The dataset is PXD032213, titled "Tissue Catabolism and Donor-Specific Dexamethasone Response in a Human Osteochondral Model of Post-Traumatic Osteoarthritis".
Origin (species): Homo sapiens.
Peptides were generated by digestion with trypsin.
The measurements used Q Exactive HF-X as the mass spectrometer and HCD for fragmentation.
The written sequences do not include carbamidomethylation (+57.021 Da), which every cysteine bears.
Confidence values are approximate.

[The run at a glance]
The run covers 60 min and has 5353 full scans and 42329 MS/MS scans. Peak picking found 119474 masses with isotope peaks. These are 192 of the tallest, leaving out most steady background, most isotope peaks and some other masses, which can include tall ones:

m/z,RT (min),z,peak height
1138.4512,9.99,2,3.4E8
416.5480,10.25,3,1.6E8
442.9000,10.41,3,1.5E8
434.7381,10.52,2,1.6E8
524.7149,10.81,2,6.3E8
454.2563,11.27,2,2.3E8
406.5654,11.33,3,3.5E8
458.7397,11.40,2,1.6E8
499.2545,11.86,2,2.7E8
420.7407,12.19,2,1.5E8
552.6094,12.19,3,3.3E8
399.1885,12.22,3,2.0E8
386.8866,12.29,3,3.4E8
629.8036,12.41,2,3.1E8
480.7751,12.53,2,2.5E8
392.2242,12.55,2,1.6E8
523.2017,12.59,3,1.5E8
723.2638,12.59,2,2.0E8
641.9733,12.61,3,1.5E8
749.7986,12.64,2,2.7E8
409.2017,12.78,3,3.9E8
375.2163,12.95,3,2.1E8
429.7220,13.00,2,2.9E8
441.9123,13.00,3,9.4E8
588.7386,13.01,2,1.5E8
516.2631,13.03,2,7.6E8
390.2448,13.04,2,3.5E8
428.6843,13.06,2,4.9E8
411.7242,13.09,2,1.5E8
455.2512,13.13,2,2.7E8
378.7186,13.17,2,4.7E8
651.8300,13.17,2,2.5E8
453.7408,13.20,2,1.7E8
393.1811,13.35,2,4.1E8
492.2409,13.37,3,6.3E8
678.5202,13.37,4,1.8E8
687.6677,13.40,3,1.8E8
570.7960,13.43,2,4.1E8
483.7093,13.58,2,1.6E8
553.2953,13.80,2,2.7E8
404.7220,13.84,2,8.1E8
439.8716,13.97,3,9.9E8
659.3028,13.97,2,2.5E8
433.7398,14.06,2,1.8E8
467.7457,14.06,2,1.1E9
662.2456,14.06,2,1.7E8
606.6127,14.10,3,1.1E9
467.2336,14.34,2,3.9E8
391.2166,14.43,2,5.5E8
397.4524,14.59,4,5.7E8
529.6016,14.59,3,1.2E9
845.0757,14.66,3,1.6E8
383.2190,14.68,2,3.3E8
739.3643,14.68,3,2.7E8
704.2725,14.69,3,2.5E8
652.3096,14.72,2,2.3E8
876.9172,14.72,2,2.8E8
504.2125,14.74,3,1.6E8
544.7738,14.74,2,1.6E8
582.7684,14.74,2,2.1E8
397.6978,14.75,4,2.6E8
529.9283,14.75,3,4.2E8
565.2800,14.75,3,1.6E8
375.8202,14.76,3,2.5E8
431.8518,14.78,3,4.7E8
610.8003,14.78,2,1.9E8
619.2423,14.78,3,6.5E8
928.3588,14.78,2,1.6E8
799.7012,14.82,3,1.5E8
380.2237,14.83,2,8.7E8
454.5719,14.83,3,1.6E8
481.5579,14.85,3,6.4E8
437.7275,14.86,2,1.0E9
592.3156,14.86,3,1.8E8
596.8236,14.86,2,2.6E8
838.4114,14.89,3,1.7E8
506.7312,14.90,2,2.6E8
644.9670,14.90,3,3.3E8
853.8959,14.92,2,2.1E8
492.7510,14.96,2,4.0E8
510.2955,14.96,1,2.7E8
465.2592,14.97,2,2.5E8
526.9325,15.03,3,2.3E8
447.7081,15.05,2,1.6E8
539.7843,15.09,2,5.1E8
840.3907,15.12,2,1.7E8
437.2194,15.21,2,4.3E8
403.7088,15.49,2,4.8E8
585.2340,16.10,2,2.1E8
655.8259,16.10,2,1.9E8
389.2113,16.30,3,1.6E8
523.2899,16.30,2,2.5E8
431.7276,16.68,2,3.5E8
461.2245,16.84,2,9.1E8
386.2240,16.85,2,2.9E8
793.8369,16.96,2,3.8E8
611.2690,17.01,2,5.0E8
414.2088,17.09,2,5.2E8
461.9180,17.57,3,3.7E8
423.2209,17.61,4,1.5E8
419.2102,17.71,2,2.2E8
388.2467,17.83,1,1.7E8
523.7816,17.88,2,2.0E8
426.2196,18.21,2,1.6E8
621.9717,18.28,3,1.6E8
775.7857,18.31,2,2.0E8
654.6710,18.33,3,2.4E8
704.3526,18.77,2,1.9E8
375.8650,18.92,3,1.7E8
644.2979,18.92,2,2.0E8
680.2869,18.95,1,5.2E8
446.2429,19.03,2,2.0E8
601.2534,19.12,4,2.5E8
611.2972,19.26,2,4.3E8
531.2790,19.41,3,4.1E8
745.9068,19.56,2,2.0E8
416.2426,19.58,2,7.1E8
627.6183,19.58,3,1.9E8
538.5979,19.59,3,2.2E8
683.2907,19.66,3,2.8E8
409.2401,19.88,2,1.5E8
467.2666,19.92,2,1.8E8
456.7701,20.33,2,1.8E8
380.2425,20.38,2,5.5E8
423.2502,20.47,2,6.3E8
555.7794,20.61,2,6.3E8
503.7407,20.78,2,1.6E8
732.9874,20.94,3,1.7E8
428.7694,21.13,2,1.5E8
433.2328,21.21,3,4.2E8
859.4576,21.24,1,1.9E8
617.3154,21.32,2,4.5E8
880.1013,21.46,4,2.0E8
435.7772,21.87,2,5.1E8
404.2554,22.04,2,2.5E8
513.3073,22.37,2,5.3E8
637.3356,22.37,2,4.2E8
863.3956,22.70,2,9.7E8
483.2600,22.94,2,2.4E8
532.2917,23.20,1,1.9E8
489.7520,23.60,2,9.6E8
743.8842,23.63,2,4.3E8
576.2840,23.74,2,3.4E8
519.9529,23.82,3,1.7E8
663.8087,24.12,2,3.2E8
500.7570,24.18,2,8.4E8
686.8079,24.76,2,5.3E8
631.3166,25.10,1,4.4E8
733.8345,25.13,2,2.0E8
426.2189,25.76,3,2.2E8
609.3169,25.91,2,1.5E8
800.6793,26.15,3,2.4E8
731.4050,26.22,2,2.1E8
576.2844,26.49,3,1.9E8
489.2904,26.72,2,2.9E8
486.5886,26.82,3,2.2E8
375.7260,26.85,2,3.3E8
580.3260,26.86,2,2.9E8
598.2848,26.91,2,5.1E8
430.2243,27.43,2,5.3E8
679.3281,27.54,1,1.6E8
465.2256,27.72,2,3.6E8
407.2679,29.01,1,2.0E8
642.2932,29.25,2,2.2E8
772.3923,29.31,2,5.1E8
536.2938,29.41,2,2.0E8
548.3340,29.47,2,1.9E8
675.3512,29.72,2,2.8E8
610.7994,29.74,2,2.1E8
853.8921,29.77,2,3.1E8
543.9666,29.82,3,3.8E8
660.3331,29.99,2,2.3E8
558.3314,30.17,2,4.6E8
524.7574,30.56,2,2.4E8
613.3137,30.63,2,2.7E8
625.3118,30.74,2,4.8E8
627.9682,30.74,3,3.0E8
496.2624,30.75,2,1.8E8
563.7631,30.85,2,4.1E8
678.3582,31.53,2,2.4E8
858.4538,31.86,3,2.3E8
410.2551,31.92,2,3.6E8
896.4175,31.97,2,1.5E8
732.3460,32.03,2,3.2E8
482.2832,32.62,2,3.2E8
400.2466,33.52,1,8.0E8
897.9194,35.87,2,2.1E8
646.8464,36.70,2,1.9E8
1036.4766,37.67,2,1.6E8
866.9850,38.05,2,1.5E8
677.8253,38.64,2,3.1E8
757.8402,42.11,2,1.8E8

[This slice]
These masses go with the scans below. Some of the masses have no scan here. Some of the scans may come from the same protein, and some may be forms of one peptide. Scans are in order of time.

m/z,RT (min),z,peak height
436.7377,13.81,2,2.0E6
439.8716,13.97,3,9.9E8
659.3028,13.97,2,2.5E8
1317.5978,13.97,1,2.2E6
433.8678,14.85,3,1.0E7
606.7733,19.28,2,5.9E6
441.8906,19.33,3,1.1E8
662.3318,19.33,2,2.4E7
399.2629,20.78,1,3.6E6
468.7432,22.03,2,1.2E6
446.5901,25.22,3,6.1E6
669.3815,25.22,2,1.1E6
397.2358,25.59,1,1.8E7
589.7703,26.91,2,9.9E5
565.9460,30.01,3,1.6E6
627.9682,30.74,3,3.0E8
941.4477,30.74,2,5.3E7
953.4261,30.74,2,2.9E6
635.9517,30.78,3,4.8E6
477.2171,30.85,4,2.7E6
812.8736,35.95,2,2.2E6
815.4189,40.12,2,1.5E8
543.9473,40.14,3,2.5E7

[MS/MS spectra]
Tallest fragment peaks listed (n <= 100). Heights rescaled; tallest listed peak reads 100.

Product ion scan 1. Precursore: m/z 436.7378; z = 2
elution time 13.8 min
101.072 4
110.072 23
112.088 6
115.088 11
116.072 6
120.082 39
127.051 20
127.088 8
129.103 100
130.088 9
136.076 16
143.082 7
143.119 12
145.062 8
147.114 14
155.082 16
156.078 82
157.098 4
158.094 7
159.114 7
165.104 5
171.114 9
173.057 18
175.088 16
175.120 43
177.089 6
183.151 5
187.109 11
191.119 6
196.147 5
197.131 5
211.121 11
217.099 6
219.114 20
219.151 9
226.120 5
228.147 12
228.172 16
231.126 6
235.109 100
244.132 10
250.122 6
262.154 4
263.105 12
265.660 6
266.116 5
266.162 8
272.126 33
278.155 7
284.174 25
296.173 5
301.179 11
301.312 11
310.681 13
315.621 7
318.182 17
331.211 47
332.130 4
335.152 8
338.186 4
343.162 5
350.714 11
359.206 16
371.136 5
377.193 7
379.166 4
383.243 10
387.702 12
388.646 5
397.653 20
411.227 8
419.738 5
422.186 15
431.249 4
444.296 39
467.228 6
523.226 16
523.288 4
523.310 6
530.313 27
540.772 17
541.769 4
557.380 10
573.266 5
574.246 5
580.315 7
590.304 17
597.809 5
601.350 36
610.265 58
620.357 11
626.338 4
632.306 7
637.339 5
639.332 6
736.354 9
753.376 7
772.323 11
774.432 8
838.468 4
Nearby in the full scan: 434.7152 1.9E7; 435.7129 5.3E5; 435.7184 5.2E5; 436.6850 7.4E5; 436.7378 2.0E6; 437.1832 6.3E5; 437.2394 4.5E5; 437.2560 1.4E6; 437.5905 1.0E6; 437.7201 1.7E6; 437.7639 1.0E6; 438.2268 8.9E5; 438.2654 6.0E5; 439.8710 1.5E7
Peak identities:
m/z 156.08: y1
m/z 120.08: Imm-F
m/z 601.35: y5
m/z 272.13: b3
m/z 530.31: y4
m/z 284.17: y2
m/z 110.07: Imm-H
m/z 173.06: b2
m/z 318.18: int VAF
m/z 359.21: b7++
m/z 350.71: y6++
m/z 301.18: y5++
m/z 244.13: a3
m/z 383.24: y3
m/z 266.16: y2-H2O
m/z 145.06: a2
m/z 265.66: y4++
m/z 343.16: b4
Leading candidate: GDVAFVKH 99%

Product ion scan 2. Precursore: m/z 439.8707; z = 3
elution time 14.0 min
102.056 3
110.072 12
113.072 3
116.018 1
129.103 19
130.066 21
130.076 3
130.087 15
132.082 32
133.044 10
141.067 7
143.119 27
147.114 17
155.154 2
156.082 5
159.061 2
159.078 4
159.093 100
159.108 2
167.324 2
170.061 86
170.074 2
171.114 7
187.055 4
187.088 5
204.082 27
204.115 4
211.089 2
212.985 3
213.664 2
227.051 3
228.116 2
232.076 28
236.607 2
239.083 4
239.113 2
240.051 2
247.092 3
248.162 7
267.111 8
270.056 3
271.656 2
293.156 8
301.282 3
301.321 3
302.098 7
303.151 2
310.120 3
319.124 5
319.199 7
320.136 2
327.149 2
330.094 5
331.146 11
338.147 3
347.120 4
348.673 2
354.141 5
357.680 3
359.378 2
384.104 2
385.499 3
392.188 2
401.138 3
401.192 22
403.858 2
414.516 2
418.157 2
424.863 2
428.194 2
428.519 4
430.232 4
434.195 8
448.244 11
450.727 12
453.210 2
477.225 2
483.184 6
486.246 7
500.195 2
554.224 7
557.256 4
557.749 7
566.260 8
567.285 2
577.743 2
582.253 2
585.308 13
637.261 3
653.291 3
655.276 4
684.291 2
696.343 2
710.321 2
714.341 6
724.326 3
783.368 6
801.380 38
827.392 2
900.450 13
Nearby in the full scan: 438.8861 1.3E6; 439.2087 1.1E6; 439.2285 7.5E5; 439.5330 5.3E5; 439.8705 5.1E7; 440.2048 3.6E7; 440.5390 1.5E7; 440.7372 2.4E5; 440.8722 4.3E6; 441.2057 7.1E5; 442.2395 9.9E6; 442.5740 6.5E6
Peak identities:
m/z 159.09: Imm-W
m/z 801.38: y7
m/z 232.08: int CA
m/z 204.08: int CA-CO
m/z 143.12: int AV-CO
m/z 401.19: y7++
m/z 129.10: y1-H2O
m/z 147.11: y1
m/z 130.09: y1-NH3
m/z 900.45: y8
m/z 585.31: y5
m/z 450.73: y8++
m/z 110.07: Imm-H
m/z 331.15: int CAV
m/z 448.24: y4
m/z 133.04: Imm-C(cam)
m/z 434.20: precursor-NH3+++
m/z 293.16: y5++
m/z 267.11: int EH
m/z 566.26: y10++
m/z 486.25: y9++
m/z 248.16: y2
m/z 319.20: y3
m/z 171.11: int AV
m/z 557.75: y10-NH3++
m/z 483.18: int SEHE
m/z 783.37: y7-H2O
m/z 714.34: y6
m/z 354.14: int SEH
m/z 319.12: a2
m/z 347.12: b2
m/z 430.23: y4-H2O
m/z 557.26: y10-H2O++
m/z 102.06: Imm-E
m/z 338.15: int HEA
m/z 357.68: y6++
m/z 453.21: int VSEH
m/z 392.19: y7-H2O++
m/z 320.14: int HEA-H2O
m/z 418.16: b3
m/z 239.11: int EH-CO
m/z 696.34: y6-H2O
m/z 348.67: y6-H2O++
Leading candidate: WCAVSEHEATK 99%

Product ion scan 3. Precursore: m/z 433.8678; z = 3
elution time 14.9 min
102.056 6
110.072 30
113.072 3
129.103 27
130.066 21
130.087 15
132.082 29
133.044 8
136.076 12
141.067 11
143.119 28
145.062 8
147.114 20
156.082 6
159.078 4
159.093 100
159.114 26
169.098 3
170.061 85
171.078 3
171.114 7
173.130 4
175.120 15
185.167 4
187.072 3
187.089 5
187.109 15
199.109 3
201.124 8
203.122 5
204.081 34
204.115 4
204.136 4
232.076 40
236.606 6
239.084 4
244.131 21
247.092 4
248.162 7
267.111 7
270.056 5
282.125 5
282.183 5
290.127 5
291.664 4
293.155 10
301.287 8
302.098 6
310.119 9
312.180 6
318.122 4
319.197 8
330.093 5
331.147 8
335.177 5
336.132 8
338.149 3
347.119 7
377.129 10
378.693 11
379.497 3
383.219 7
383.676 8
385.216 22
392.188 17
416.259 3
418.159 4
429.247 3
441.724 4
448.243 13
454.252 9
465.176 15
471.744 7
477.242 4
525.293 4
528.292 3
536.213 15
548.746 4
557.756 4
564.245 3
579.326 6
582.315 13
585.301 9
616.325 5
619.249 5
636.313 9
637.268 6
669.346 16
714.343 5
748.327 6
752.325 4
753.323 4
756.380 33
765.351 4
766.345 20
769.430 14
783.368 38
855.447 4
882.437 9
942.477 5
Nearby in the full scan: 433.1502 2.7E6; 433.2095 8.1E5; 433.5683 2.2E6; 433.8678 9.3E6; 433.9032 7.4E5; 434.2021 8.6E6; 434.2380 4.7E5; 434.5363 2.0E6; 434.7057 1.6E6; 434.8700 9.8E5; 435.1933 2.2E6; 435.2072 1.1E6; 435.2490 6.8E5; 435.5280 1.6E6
Against scan 2, the neutral mass is about 18.01 Da lighter. Shared peaks include that scan's b3, y1, y2, y3, y4, y5, y5++ and y6. Moved by the same mass, divided by the ion's charge: that scan's y7 to 783.37, y7++ to 392.19, y8 to 882.44, y8++ to 441.72, y9++ to 477.24.
Peak identities:
m/z 159.09: Imm-W
m/z 783.37: y7
m/z 110.07: Imm-H
m/z 129.10: y1-H2O
m/z 766.35: y7-NH3
m/z 147.11: y1
m/z 392.19: y7++
m/z 130.09: y1-NH3
m/z 465.18: int S(-18.01)EHE
m/z 448.24: y4
m/z 293.16: y5++
m/z 882.44: y8
m/z 585.30: y5
m/z 383.68: y7-NH3++
m/z 133.04: Imm-C(cam)
m/z 331.15: int CAV
m/z 319.20: y3
m/z 336.13: int S(-18.01)EH
m/z 248.16: y2
m/z 347.12: b2
m/z 102.06: Imm-E
m/z 714.34: y6
m/z 441.72: y8++
m/z 318.12: int S(-18.01)EH-H2O
m/z 418.16: b3
m/z 765.35: y7-H2O
m/z 477.24: y9++
m/z 548.75: y10-NH3++
m/z 338.15: int HEA
Leading candidate: WCAVS(-18.01)EHEATK 85%

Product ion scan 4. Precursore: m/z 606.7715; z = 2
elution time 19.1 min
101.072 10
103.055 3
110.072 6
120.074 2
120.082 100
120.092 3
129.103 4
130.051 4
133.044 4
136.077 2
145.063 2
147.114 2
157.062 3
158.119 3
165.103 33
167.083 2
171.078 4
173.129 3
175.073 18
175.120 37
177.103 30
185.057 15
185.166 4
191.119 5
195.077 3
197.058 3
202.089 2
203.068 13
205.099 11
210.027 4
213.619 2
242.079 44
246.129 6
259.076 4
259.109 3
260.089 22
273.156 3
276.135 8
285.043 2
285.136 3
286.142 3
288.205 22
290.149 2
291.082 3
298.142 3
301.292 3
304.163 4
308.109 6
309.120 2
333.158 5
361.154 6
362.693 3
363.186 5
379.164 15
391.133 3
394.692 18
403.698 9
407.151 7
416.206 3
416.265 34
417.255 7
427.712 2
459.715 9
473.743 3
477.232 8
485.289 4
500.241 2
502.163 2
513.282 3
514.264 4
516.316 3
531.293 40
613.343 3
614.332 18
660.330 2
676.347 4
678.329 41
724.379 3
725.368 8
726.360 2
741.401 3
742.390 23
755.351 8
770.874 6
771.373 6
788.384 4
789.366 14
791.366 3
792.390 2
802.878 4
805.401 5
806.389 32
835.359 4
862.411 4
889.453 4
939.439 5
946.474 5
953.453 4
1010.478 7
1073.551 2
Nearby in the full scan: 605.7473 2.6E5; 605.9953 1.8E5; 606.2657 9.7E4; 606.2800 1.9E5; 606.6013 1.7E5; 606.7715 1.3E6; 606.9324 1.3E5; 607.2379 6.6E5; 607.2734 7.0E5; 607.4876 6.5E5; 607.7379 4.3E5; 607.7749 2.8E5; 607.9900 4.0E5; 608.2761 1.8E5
Peak identities:
m/z 120.08: Imm-F
m/z 242.08: b3-H2O
m/z 678.33: y5
m/z 531.29: y4
m/z 175.12: y1
m/z 416.27: y3
m/z 806.39: y6
m/z 177.10: int GF-CO
m/z 742.39: y6-CH4SO
m/z 288.21: y2
m/z 260.09: b3
m/z 175.07: a2
m/z 614.33: y5-CH4SO
m/z 185.06: b2-H2O
m/z 789.37: y6-NH3
m/z 203.07: b2
m/z 205.10: int GF
m/z 101.07: Imm-Q
m/z 403.70: y6++
m/z 477.23: y7++
m/z 276.14: int FQ
m/z 1010.48: y8
m/z 333.16: int GFQ
m/z 953.45: y7
m/z 514.26: y4-NH3
m/z 513.28: y4-H2O
m/z 391.13: int QM(+15.99)N(+0.98)
m/z 145.06: int SG
Leading candidate: DSGFQM(+15.99)N(+0.98)QLR 90%; DSGFQM(+15.99)NQ(+0.98)LR 10%

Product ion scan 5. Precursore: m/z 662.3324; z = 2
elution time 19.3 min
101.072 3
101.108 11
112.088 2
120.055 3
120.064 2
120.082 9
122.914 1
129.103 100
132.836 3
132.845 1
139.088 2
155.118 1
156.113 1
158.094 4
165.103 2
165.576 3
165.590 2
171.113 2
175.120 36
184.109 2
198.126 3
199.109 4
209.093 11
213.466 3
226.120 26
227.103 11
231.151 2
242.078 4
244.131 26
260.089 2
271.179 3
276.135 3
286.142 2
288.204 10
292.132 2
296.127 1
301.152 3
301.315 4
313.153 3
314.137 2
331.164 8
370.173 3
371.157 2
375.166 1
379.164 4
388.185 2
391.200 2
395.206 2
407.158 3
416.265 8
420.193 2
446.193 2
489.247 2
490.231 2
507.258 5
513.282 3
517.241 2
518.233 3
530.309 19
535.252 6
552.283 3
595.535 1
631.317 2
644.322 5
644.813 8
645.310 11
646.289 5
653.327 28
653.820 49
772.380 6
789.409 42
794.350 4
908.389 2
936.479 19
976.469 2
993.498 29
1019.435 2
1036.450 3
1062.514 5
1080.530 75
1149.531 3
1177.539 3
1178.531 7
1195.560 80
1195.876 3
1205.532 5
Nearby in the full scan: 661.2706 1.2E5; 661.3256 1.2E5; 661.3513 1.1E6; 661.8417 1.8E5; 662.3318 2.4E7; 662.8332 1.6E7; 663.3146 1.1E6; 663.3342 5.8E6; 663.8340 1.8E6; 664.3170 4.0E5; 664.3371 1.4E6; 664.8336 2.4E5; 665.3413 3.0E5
Compared with scan 4, the neutral mass is about 111.12 Da heavier. The peaks in common include scan 4's y1, y2 and y3.
Peak identities:
m/z 1195.56: y10
m/z 1080.53: y9
m/z 653.82: precursor-NH3++
m/z 789.41: y6
m/z 175.12: y1
m/z 993.50: y8
m/z 653.33: precursor-H2O++
m/z 226.12: b2-H2O
m/z 244.13: b2
m/z 936.48: y7
m/z 530.31: y4
m/z 645.31: b6-H2O
m/z 227.10: b2-NH3
m/z 101.11: a1
m/z 288.20: y2
m/z 120.08: Imm-F
m/z 416.27: y3
m/z 331.16: b3
m/z 1178.53: y10-NH3
m/z 772.38: y6-NH3
m/z 535.25: b5
m/z 1062.51: y9-H2O
m/z 507.26: a5
m/z 644.32: y5-NH3
m/z 646.29: b6-NH3
m/z 158.09: y1-NH3
m/z 242.08: int DSG-H2O
m/z 794.35: b7
m/z 513.28: y4-NH3
m/z 1036.45: b9
m/z 370.17: b4-H2O
m/z 101.07: Imm-Q
m/z 1177.54: y10-H2O
m/z 1149.53: b10
m/z 276.14: int FQ
m/z 518.23: b5-NH3
m/z 271.18: y2-NH3
m/z 407.16: int DSGF
m/z 313.15: b3-H2O
m/z 420.19: int SGFQ
m/z 112.09: Imm-R-NH3
m/z 388.19: b4
m/z 314.14: b3-NH3
m/z 1019.44: b9-NH3
m/z 260.09: int DSG
m/z 908.39: b8
m/z 517.24: b5-H2O
m/z 371.16: b4-NH3
m/z 446.19: b8-NH3++
m/z 395.21: y6++
m/z 292.13: int SGF
m/z 976.47: y8-NH3
Leading candidate: KDSGFQMNQLR 99%

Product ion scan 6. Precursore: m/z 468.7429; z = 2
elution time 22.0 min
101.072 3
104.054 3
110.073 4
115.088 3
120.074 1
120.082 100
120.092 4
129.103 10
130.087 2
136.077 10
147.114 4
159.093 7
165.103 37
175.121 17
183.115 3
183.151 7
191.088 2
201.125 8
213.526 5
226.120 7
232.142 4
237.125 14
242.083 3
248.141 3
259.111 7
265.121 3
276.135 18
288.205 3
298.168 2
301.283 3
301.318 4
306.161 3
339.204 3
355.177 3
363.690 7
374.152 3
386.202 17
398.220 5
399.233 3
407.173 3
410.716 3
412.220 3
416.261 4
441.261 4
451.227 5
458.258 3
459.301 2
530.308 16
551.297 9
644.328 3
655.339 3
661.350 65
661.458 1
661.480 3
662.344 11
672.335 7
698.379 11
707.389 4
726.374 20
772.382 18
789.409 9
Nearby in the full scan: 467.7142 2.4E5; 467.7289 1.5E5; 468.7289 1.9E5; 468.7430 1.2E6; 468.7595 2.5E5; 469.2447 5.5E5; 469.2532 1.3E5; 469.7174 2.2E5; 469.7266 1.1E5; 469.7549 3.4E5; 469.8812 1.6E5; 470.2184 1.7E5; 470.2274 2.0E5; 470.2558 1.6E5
Compared with scan 5, the neutral mass is about 387.18 Da lighter. Shared peaks include scan 5's y1, y2, y3, y4 and y6. Shifted by that mass: that scan's b7 to 407.17 (b3 here).
Peak identities:
m/z 120.08: Imm-F
m/z 661.35: y5
m/z 276.14: b2
m/z 772.38: y6-NH3
m/z 175.12: y1
m/z 530.31: y4
m/z 789.41: y6
m/z 259.11: b2-NH3
m/z 416.26: y3
m/z 288.21: y2
m/z 374.15: int QMN
m/z 399.23: y3-NH3
m/z 644.33: y5-NH3
m/z 101.07: Imm-Q
m/z 104.05: Imm-M
m/z 248.14: a2
m/z 407.17: b3
Leading candidate: FQMNQLR 99%

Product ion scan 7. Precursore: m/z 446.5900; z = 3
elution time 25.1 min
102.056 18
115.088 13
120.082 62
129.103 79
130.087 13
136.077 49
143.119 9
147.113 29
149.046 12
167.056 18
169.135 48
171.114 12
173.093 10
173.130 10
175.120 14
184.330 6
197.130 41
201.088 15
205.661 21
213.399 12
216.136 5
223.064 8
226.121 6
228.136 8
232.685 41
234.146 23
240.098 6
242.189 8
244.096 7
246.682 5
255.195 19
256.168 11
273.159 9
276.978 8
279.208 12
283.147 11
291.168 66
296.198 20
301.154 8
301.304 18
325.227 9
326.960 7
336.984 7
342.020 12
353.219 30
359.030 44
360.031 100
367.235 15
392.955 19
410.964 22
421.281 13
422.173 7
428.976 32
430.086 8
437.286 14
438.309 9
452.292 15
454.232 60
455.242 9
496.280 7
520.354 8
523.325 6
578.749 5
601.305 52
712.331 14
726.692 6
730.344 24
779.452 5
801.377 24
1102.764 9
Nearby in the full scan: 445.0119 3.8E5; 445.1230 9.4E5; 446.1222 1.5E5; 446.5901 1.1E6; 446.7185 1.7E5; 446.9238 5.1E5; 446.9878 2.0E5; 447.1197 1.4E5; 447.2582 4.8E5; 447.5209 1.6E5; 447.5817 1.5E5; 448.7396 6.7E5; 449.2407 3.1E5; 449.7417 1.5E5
Peak identities:
m/z 129.10: y1-H2O
m/z 291.17: y3
m/z 120.08: Imm-F
m/z 454.23: y4
m/z 601.31: y5
m/z 136.08: Imm-Y
m/z 147.11: y1
m/z 730.34: y6
m/z 801.38: y7
m/z 234.15: y2
m/z 296.20: b6-NH3++
m/z 102.06: Imm-E
m/z 367.24: int PVVA
m/z 712.33: y6-H2O
m/z 130.09: y1-NH3
m/z 421.28: b4-NH3
m/z 273.16: y3-H2O
m/z 325.23: int KPV
m/z 438.31: b4
m/z 242.19: b2
m/z 520.35: b5-NH3
m/z 301.15: y5++
m/z 496.28: int PVVAE
m/z 216.14: y2-H2O
Leading candidate: LKPVVAEFYGSK 99%

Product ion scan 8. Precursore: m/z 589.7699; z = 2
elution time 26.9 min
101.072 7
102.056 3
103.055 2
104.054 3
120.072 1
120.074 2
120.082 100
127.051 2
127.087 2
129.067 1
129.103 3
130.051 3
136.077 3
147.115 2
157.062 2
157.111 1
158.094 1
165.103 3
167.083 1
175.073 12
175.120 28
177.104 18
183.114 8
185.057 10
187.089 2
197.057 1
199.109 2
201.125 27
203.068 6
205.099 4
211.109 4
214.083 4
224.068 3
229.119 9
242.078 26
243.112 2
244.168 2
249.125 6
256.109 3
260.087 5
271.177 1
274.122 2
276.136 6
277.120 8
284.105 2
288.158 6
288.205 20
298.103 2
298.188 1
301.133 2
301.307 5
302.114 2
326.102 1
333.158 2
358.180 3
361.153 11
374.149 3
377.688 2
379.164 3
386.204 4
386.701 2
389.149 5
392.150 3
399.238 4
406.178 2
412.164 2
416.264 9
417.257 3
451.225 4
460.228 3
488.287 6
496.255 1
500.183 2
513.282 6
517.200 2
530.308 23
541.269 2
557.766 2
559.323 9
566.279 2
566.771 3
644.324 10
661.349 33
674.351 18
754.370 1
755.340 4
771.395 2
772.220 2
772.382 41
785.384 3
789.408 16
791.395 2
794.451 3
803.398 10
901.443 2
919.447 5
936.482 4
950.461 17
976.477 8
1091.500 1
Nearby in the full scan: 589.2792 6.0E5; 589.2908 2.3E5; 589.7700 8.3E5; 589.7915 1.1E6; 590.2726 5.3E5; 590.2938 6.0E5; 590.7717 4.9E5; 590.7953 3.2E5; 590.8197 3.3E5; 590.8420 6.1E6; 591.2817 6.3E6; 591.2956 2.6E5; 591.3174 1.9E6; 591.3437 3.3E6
Against scan 5, this peptide measures about 145.12 Da lighter. Shared peaks include that scan's y1, y2, y3 and y4.
Peak identities:
m/z 120.08: Imm-F
m/z 772.38: y6
m/z 661.35: y5
m/z 175.12: y1
m/z 242.08: b3-H2O
m/z 530.31: y4
m/z 288.21: y2
m/z 177.10: int GF-CO
m/z 175.07: a2
m/z 185.06: b2-H2O
m/z 644.32: y5-NH3
m/z 416.26: y3
m/z 976.48: y8
m/z 101.07: Imm-Q
m/z 203.07: b2
m/z 513.28: y4-NH3
m/z 260.09: b3
m/z 389.15: b4-H2O
m/z 919.45: y7
m/z 205.10: int GF
m/z 399.24: y3-NH3
m/z 460.23: y7++
m/z 104.05: Imm-M
m/z 374.15: int MNQ
m/z 243.11: int NQ
m/z 500.18: b5-H2O
m/z 271.18: y2-NH3
m/z 158.09: y1-NH3
m/z 157.11: y1-H2O
Leading candidate: DSGFQ(-17.03)MNQLR 70%

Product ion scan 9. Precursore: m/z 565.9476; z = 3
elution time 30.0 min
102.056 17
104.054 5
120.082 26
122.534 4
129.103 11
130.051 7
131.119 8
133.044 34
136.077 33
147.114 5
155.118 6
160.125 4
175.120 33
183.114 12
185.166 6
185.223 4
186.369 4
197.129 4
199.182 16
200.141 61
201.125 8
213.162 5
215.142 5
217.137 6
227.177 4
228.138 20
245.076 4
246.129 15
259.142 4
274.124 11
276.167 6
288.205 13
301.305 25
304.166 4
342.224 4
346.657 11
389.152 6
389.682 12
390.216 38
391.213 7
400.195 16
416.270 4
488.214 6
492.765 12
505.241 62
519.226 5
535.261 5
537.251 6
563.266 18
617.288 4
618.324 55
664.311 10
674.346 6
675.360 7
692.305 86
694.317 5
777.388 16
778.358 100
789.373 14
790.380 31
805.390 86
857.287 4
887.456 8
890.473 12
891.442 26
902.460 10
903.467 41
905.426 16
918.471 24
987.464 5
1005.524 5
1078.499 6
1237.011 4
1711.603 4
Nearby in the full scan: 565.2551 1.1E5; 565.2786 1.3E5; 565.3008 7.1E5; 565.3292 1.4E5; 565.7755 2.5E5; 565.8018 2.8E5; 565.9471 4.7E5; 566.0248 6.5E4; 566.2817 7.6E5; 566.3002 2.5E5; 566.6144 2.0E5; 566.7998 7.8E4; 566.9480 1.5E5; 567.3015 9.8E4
Peak identities:
m/z 778.36: y6
m/z 692.31: b5
m/z 805.39: b6
m/z 505.24: y4
m/z 618.32: y5
m/z 390.22: y3
m/z 133.04: Imm-C(cam)
m/z 175.12: y1
m/z 136.08: Imm-Y
m/z 891.44: y7
m/z 918.47: b7
m/z 563.27: b4
m/z 102.06: Imm-E
m/z 400.20: b3
m/z 199.18: int LL-CO
m/z 246.13: int LC-CO
m/z 389.68: y6++
m/z 274.12: int LC
m/z 346.66: b5++
m/z 664.31: a5
m/z 276.17: y2
m/z 1078.50: b8
m/z 488.21: y4-NH3
m/z 389.15: int CLD
m/z 227.18: int LL
m/z 259.14: y2-NH3
Leading candidate: RDQYELLCLDNTR 99%

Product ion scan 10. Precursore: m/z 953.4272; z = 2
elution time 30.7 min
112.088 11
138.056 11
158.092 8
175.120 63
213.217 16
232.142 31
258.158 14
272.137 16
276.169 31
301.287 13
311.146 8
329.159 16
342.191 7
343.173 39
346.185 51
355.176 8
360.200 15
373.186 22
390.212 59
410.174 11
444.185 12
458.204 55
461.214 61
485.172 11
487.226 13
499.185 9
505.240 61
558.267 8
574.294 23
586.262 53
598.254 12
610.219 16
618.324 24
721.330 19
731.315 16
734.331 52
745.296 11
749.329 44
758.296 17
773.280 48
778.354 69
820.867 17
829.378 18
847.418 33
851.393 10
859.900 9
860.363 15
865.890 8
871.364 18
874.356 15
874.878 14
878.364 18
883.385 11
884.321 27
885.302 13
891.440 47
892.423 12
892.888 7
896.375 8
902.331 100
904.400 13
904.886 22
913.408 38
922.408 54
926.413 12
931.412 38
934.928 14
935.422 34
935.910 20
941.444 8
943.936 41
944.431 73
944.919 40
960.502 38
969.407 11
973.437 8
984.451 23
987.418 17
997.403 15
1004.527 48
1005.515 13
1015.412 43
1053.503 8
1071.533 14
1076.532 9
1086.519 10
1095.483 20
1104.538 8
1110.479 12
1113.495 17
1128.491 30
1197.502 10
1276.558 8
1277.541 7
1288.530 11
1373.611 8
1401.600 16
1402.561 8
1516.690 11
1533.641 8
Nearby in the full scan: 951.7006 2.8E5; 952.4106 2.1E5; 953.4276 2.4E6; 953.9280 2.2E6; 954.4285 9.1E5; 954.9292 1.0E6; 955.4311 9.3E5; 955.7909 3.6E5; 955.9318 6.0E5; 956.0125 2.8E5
Against scan 9, this peptide measures about 210.02 Da heavier. The peaks in common include scan 9's y1, y2, y3, y4, y5, y6 and y7. Moved by the same mass: that scan's b5 to 902.33 (b7 here), b6 to 1015.41 (b8 here), b7 to 1128.49 (b9 here), b8 to 1288.53 (b10 here).
Peak identities:
m/z 902.33: b7
m/z 778.35: y6
m/z 175.12: y1
m/z 505.24: y4
m/z 390.21: y3
m/z 458.20: b4
m/z 586.26: b5
m/z 1004.53: y8
m/z 891.44: y7
m/z 749.33: b6
m/z 1015.41: b8
m/z 944.92: precursor-NH3++
m/z 343.17: b3
m/z 276.17: y2
m/z 1128.49: b9
m/z 884.32: b7-H2O
m/z 618.32: y5
m/z 373.19: y3-NH3
m/z 721.33: a6
m/z 987.42: a8
m/z 731.32: b6-H2O
m/z 272.14: int DR
m/z 997.40: b8-H2O
m/z 258.16: y2-H2O
m/z 885.30: b7-NH3
m/z 487.23: y4-H2O
m/z 1110.48: b9-H2O
m/z 1288.53: b10
m/z 112.09: Imm-R-NH3
m/z 851.39: y13-H2O++
m/z 558.27: a5
m/z 158.09: y1-NH3
Leading candidate: ADRDQYELLCLDNTR, carrying an aluminium ion in place of three protons (+23.958 Da) at an undetermined site 90%

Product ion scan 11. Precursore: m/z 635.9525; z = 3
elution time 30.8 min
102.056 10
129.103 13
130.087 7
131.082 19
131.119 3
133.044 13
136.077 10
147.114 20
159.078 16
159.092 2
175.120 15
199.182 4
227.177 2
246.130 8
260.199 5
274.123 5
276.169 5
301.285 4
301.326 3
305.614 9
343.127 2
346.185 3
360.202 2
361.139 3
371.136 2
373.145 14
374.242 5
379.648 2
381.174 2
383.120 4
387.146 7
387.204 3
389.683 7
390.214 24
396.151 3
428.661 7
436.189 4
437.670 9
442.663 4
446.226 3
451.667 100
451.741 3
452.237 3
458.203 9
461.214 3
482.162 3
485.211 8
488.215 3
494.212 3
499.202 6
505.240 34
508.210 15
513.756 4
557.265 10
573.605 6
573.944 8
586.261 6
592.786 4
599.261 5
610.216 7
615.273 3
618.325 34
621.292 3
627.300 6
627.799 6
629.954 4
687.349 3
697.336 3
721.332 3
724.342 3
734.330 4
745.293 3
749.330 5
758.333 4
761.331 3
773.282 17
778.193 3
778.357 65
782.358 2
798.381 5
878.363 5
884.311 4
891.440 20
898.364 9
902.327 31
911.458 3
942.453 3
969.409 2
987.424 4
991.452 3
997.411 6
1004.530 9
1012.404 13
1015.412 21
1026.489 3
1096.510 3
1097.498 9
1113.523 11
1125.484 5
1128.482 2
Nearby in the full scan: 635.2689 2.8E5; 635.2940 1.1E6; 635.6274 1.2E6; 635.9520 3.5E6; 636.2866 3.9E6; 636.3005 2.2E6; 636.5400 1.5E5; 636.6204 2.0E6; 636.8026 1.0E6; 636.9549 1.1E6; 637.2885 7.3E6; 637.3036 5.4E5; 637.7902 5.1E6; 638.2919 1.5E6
Same neutral mass as scan 10, in a different charge state and at about the same time. A modification may sit on another residue here, which would move the fragments between the two sites. Shared peaks include scan 10's y1, y2, y3, y4, y5, y6, y7 and y8.
Peak identities:
m/z 451.67: b7++
m/z 778.36: y6
m/z 618.33: y5
m/z 505.24: y4
m/z 902.33: b7
m/z 390.21: y3
m/z 1015.41: b8
m/z 891.44: y7
m/z 773.28: b6
m/z 508.21: b8++
m/z 175.12: y1
m/z 133.04: Imm-C(cam)
m/z 136.08: Imm-Y
m/z 102.06: Imm-E
m/z 1004.53: y8
m/z 305.61: b5++
m/z 246.13: int LC-CO
m/z 610.22: b5
m/z 387.15: b6++
m/z 389.68: y6++
m/z 997.41: b8-H2O
m/z 499.20: b8-H2O++
m/z 276.17: y2
m/z 274.12: int LC
m/z 987.42: a8
m/z 442.66: b7-H2O++
m/z 629.95: precursor-H2O+++
m/z 884.31: b7-H2O
m/z 199.18: int LL-CO
m/z 761.33: y6-NH3
m/z 745.29: a6
m/z 482.16: b4
m/z 488.22: y4-NH3
m/z 446.23: y7++
m/z 227.18: int LL
Leading candidate: ADRDQYELLCLDNTR with an aluminium ion in place of three protons (+23.958 Da); the site is not settled 90%

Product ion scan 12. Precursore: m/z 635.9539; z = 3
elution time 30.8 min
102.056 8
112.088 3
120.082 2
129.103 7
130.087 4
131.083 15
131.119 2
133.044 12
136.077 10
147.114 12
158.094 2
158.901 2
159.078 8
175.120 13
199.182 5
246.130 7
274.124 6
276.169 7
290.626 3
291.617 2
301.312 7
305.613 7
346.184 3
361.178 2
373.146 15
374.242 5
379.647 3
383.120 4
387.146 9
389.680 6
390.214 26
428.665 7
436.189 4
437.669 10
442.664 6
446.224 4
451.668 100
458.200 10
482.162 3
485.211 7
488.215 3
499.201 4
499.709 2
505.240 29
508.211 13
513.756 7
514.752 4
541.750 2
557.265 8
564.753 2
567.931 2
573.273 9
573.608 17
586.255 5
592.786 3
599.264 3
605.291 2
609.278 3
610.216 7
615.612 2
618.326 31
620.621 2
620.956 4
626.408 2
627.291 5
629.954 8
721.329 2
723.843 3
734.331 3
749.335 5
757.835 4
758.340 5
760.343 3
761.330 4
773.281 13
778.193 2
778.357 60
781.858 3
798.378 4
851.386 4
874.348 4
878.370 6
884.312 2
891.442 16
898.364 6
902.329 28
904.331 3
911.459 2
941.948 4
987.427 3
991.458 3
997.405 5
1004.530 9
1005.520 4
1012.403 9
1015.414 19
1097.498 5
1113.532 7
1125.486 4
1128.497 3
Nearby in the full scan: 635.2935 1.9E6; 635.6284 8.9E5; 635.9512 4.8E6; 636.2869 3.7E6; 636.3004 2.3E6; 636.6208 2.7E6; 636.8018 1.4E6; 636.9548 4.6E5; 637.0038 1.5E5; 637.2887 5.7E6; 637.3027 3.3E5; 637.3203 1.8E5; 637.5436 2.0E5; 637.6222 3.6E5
Same neutral mass as scan 10, at another charge and at about the same time. A modification may sit on another residue here, which would move the fragments between the two sites. The peaks in common include that scan's y1, y2, y3, y4, y5, y6, y7 and y8.
Peak identities:
m/z 451.67: b7++
m/z 778.36: y6
m/z 618.33: y5
m/z 505.24: y4
m/z 902.33: b7
m/z 390.21: y3
m/z 1015.41: b8
m/z 891.44: y7
m/z 773.28: b6
m/z 508.21: b8++
m/z 175.12: y1
m/z 133.04: Imm-C(cam)
m/z 136.08: Imm-Y
m/z 1004.53: y8
m/z 387.15: b6++
m/z 102.06: Imm-E
m/z 159.08: a2
m/z 629.95: precursor-H2O+++
m/z 305.61: b5++
m/z 246.13: int LC-CO
m/z 276.17: y2
m/z 610.22: b5
m/z 442.66: b7-H2O++
m/z 274.12: int LC
m/z 389.68: y6++
m/z 997.41: b8-H2O
m/z 761.33: y6-NH3
m/z 499.20: b8-H2O++
m/z 851.39: y13-H2O++
m/z 446.22: y7++
m/z 112.09: Imm-R-NH3
m/z 1128.50: b9
m/z 760.34: y6-H2O
m/z 488.22: y4-NH3
m/z 482.16: b4
m/z 158.09: y1-NH3
m/z 884.31: b7-H2O
m/z 564.75: b9++
Leading candidate: ADRDQYELLCLDNTR with an aluminium ion in place of three protons (+23.958 Da) (unlocalised) 90%

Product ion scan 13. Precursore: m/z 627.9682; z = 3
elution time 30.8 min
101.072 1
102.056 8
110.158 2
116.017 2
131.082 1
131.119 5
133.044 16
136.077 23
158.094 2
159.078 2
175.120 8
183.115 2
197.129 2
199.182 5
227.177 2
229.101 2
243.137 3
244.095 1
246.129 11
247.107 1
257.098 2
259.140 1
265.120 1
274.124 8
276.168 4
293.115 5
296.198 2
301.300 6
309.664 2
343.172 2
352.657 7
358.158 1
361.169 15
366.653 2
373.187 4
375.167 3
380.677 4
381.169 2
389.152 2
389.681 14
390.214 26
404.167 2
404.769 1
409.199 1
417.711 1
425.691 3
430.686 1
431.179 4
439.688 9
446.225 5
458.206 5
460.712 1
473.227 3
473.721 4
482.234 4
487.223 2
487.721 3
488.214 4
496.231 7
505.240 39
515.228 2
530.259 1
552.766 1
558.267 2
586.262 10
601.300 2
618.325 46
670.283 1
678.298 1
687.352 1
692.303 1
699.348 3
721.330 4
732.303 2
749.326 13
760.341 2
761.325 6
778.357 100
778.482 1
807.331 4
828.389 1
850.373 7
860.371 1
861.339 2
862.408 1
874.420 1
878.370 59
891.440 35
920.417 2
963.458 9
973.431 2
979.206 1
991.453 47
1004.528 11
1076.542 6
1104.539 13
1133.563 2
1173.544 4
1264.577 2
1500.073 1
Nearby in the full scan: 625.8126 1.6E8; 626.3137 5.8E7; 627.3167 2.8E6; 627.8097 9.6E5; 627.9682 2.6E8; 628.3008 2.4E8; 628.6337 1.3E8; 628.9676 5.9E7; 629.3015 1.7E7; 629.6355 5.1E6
Relative to scan 11, the neutral mass is about 23.95 Da lighter. Shared peaks include that scan's y3, y4, y5, y6, y6++, y7, y7++ and y8. Moved by the same mass, divided by the ion's charge: scan 11's b4 to 458.21, b5 to 586.26, b6 to 749.33, b6++ to 375.17, b7 to 878.37.
Peak identities:
m/z 778.36: y6
m/z 878.37: b7
m/z 991.45: b8
m/z 618.33: y5
m/z 505.24: y4
m/z 891.44: y7
m/z 390.21: y3
m/z 136.08: Imm-Y
m/z 133.04: Imm-C(cam)
m/z 389.68: y6++
m/z 1104.54: b9
m/z 749.33: b6
m/z 1004.53: y8
m/z 246.13: int LC-CO
m/z 586.26: b5
m/z 439.69: b7++
m/z 963.46: a8
m/z 102.06: Imm-E
m/z 175.12: y1
m/z 274.12: int LC
m/z 850.37: a7
m/z 496.23: b8++
m/z 1076.54: a9
m/z 761.33: y6-NH3
m/z 199.18: int LL-CO
m/z 293.12: int YE
m/z 458.21: b4
m/z 446.23: y7++
m/z 488.21: y4-NH3
m/z 276.17: y2
m/z 373.19: y3-NH3
m/z 380.68: y6-H2O++
m/z 431.18: b7-NH3++
m/z 721.33: a6
m/z 375.17: b6++
m/z 487.72: b8-NH3++
m/z 243.14: int EL
m/z 1264.58: b10
m/z 1133.56: y9
m/z 389.15: int CLD
m/z 227.18: int LL
m/z 601.30: y5-NH3
m/z 159.08: a2
m/z 366.65: b6-NH3++
m/z 861.34: b7-NH3
m/z 381.17: y6-NH3++
m/z 343.17: b3
m/z 760.34: y6-H2O
m/z 558.27: a5
m/z 732.30: b6-NH3
m/z 309.66: y5++
m/z 158.09: y1-NH3
m/z 430.69: b7-H2O++
m/z 244.10: int DQ
m/z 874.42: y7-NH3
m/z 265.12: int YE-CO
m/z 259.14: y2-NH3
m/z 101.07: Imm-Q
Leading candidate: ADRDQYELLCLDNTR 99%

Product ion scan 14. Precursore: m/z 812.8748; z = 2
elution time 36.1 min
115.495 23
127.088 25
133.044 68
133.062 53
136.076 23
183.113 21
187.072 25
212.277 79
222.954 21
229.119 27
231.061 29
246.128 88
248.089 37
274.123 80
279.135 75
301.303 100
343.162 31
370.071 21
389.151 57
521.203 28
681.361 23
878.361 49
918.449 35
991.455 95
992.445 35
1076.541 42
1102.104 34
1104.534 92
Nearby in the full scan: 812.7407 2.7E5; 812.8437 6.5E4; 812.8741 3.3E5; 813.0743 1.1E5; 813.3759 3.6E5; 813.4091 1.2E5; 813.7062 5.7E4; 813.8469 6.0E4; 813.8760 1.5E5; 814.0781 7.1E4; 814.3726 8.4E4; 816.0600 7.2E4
Against scan 13, this peptide measures about 257.15 Da lighter. Recurring here: that scan's b7, b8 and b9. Moved by the same mass: that scan's y3 to 133.06 (y1 here), y4 to 248.09 (y2 here), y6 to 521.20 (y4 here).
Peak identities:
m/z 991.46: b8
m/z 1104.53: b9
m/z 133.04: Imm-C(cam)
m/z 389.15: int CLD
m/z 133.06: y1
m/z 878.36: b7
m/z 1076.54: a9
m/z 248.09: y2
m/z 343.16: y3-H2O
m/z 231.06: y2-NH3
m/z 521.20: y4
m/z 187.07: b2
m/z 136.08: Imm-Y
Leading candidate: ADRDQYELLCLDN 99%

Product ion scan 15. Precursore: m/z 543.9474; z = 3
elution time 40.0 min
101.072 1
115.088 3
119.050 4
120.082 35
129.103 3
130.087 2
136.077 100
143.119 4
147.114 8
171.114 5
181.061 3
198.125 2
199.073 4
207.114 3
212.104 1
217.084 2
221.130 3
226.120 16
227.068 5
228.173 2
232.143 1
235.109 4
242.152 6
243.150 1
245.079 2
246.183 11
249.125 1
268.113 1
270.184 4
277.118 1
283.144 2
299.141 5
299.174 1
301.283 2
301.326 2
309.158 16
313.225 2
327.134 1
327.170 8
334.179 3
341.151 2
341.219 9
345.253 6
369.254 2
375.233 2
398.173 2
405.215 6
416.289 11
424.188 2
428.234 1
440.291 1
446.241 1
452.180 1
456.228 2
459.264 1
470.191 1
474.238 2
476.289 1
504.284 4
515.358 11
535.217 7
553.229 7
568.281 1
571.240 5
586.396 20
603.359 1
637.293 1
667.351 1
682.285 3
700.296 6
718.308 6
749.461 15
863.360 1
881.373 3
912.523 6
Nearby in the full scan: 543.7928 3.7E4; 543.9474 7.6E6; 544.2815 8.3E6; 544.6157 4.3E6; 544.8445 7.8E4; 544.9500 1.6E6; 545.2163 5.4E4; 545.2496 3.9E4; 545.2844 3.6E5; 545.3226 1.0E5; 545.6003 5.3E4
Peak identities:
m/z 136.08: Imm-Y
m/z 120.08: Imm-F
m/z 586.40: y6
m/z 226.12: int PQ
m/z 309.16: int PQT-H2O
m/z 749.46: y7
m/z 416.29: y4
m/z 515.36: y5
m/z 246.18: y2
m/z 341.22: int AVAV
m/z 327.17: int PQT
m/z 147.11: y1
m/z 553.23: b5-H2O
m/z 912.52: y8
m/z 242.15: int AVA
m/z 700.30: b6-H2O
m/z 718.31: b6
m/z 345.25: y3
m/z 405.22: int YAVA
m/z 171.11: int AV
m/z 227.07: b2-H2O
m/z 571.24: b5
m/z 299.14: int YY-CO
m/z 270.18: int VAV
m/z 235.11: int YA
m/z 143.12: int AV-CO
m/z 221.13: int TF-CO
m/z 207.11: int YA-CO
m/z 129.10: y1-H2O
m/z 881.37: b7
m/z 334.18: int YAV
m/z 245.08: b2
m/z 398.17: int YYA
m/z 217.08: a2
m/z 474.24: int PQTF
m/z 130.09: y1-NH3
m/z 198.13: int PQ-CO
m/z 375.23: y7++
m/z 228.17: y2-H2O
m/z 369.25: int VAVV
m/z 863.36: b7-H2O
m/z 249.13: int TF
m/z 470.19: b4
m/z 101.07: Imm-Q
m/z 452.18: b4-H2O
m/z 327.13: int YY
Leading candidate: EDPQTFYYAVAVVK 99%

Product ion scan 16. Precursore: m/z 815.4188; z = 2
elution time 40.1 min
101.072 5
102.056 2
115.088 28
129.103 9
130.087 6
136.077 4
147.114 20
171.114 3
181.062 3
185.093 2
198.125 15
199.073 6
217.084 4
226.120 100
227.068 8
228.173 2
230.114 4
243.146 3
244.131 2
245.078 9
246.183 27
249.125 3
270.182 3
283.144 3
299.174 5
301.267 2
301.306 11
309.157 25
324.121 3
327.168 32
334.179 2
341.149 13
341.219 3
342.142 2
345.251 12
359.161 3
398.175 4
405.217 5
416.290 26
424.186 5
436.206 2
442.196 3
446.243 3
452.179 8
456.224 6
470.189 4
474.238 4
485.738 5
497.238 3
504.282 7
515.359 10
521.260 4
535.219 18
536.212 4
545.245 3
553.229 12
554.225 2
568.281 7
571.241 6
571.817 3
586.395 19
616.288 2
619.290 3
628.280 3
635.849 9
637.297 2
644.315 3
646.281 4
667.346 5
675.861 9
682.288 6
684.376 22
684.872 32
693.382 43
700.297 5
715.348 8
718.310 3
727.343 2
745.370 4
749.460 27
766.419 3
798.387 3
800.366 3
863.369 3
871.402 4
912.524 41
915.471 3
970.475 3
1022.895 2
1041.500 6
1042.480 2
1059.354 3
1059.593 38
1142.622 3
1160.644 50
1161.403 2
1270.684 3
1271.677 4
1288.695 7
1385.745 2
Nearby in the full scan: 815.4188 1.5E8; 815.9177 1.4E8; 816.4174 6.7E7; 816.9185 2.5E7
Same neutral mass as scan 15, at another charge and at about the same time. Recurring here: scan 15's y1, y2, y3, y4, y5, y6, y7 and y8.
Peak identities:
m/z 226.12: int PQ
m/z 1160.64: y10
m/z 693.38: y12++
m/z 912.52: y8
m/z 1059.59: y9
m/z 684.87: y12-NH3++
m/z 327.17: int PQT
m/z 246.18: y2
m/z 749.46: y7
m/z 416.29: y4
m/z 309.16: int PQT-H2O
m/z 684.38: y12-H2O++
m/z 147.11: y1
m/z 586.40: y6
m/z 198.13: int PQ-CO
m/z 341.15: int DPQ
m/z 553.23: b5-H2O
m/z 345.25: y3
m/z 515.36: y5
m/z 245.08: b2
m/z 635.85: y11-H2O++
m/z 129.10: y1-H2O
m/z 227.07: b2-H2O
m/z 452.18: b4-H2O
m/z 1288.70: y11
m/z 130.09: y1-NH3
m/z 571.24: b5
m/z 405.22: int YAVA
m/z 700.30: b6-H2O
m/z 101.07: Imm-Q
m/z 398.18: int YYA
m/z 217.08: a2
m/z 136.08: Imm-Y
m/z 474.24: int PQTF
m/z 1271.68: y11-NH3
m/z 230.11: int QT
m/z 470.19: b4
m/z 800.37: int PQTFYY
m/z 324.12: b3-H2O
m/z 442.20: a4
m/z 571.82: y10-H2O++
m/z 1142.62: y10-H2O
m/z 718.31: b6
m/z 1270.68: y11-H2O
m/z 171.11: int AV
m/z 270.18: int VAV
m/z 341.22: int AVAV
m/z 249.13: int TF
m/z 545.25: int FYYA
m/z 863.37: b7-H2O
m/z 637.30: int PQTFY
m/z 1385.75: y12
m/z 102.06: a1
m/z 334.18: int YAV
m/z 228.17: y2-H2O
Leading candidate: EDPQTFYYAVAVVK 99%

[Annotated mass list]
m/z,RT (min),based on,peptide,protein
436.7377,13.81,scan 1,GDVAFVKH,TF (or a close relative)
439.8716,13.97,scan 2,WCAVSEHEATK,TF
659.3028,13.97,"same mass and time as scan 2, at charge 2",WCAVSEHEATK,TF
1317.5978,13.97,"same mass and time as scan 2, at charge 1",WCAVSEHEATK,TF
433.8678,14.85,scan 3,WCAVS(-18.01)EHEATK,TF
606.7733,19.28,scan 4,DSGFQM(+15.99)N(+0.98)QLR (site uncertain),TF
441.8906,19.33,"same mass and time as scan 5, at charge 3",KDSGFQMNQLR,TF
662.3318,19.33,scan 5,KDSGFQMNQLR,TF
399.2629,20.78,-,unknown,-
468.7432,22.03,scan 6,FQMNQLR,TF
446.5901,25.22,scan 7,LKPVVAEFYGSK,TF
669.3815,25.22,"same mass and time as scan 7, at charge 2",LKPVVAEFYGSK,TF
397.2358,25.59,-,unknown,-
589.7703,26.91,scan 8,DSGFQ(-17.03)MNQLR (uncertain),"TF, if the peptide is right"
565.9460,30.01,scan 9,RDQYELLCLDNTR,TF
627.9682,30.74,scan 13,ADRDQYELLCLDNTR,TF
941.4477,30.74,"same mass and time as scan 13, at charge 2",ADRDQYELLCLDNTR,TF
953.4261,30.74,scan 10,ADRDQYELLCLDNTR with an aluminium ion in place of three protons (+23.958 Da); the site is not settled,TF
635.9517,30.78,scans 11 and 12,ADRDQYELLCLDNTR with an aluminium ion in place of three protons (+23.958 Da) (unlocalised),TF
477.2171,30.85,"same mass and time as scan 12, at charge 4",ADRDQYELLCLDNTR with an aluminium ion in place of three protons (+23.958 Da) (unlocalised),TF
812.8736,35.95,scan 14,ADRDQYELLCLDN,TF
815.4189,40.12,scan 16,EDPQTFYYAVAVVK,TF
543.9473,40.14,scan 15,EDPQTFYYAVAVVK,TF

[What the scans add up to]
- Scans 1, 2, 3, 4, 5, 6, 7, 9, 10, 11, 12, 13, 14, 15 and 16: 10 peptides of Serotransferrin (TF, P02787). These scans cover residues 27-37, 96-132, 219-226 and 237-251 of its 698 residues. 1 of the peptides could also come from a close relative. Scan 8 may belong here too.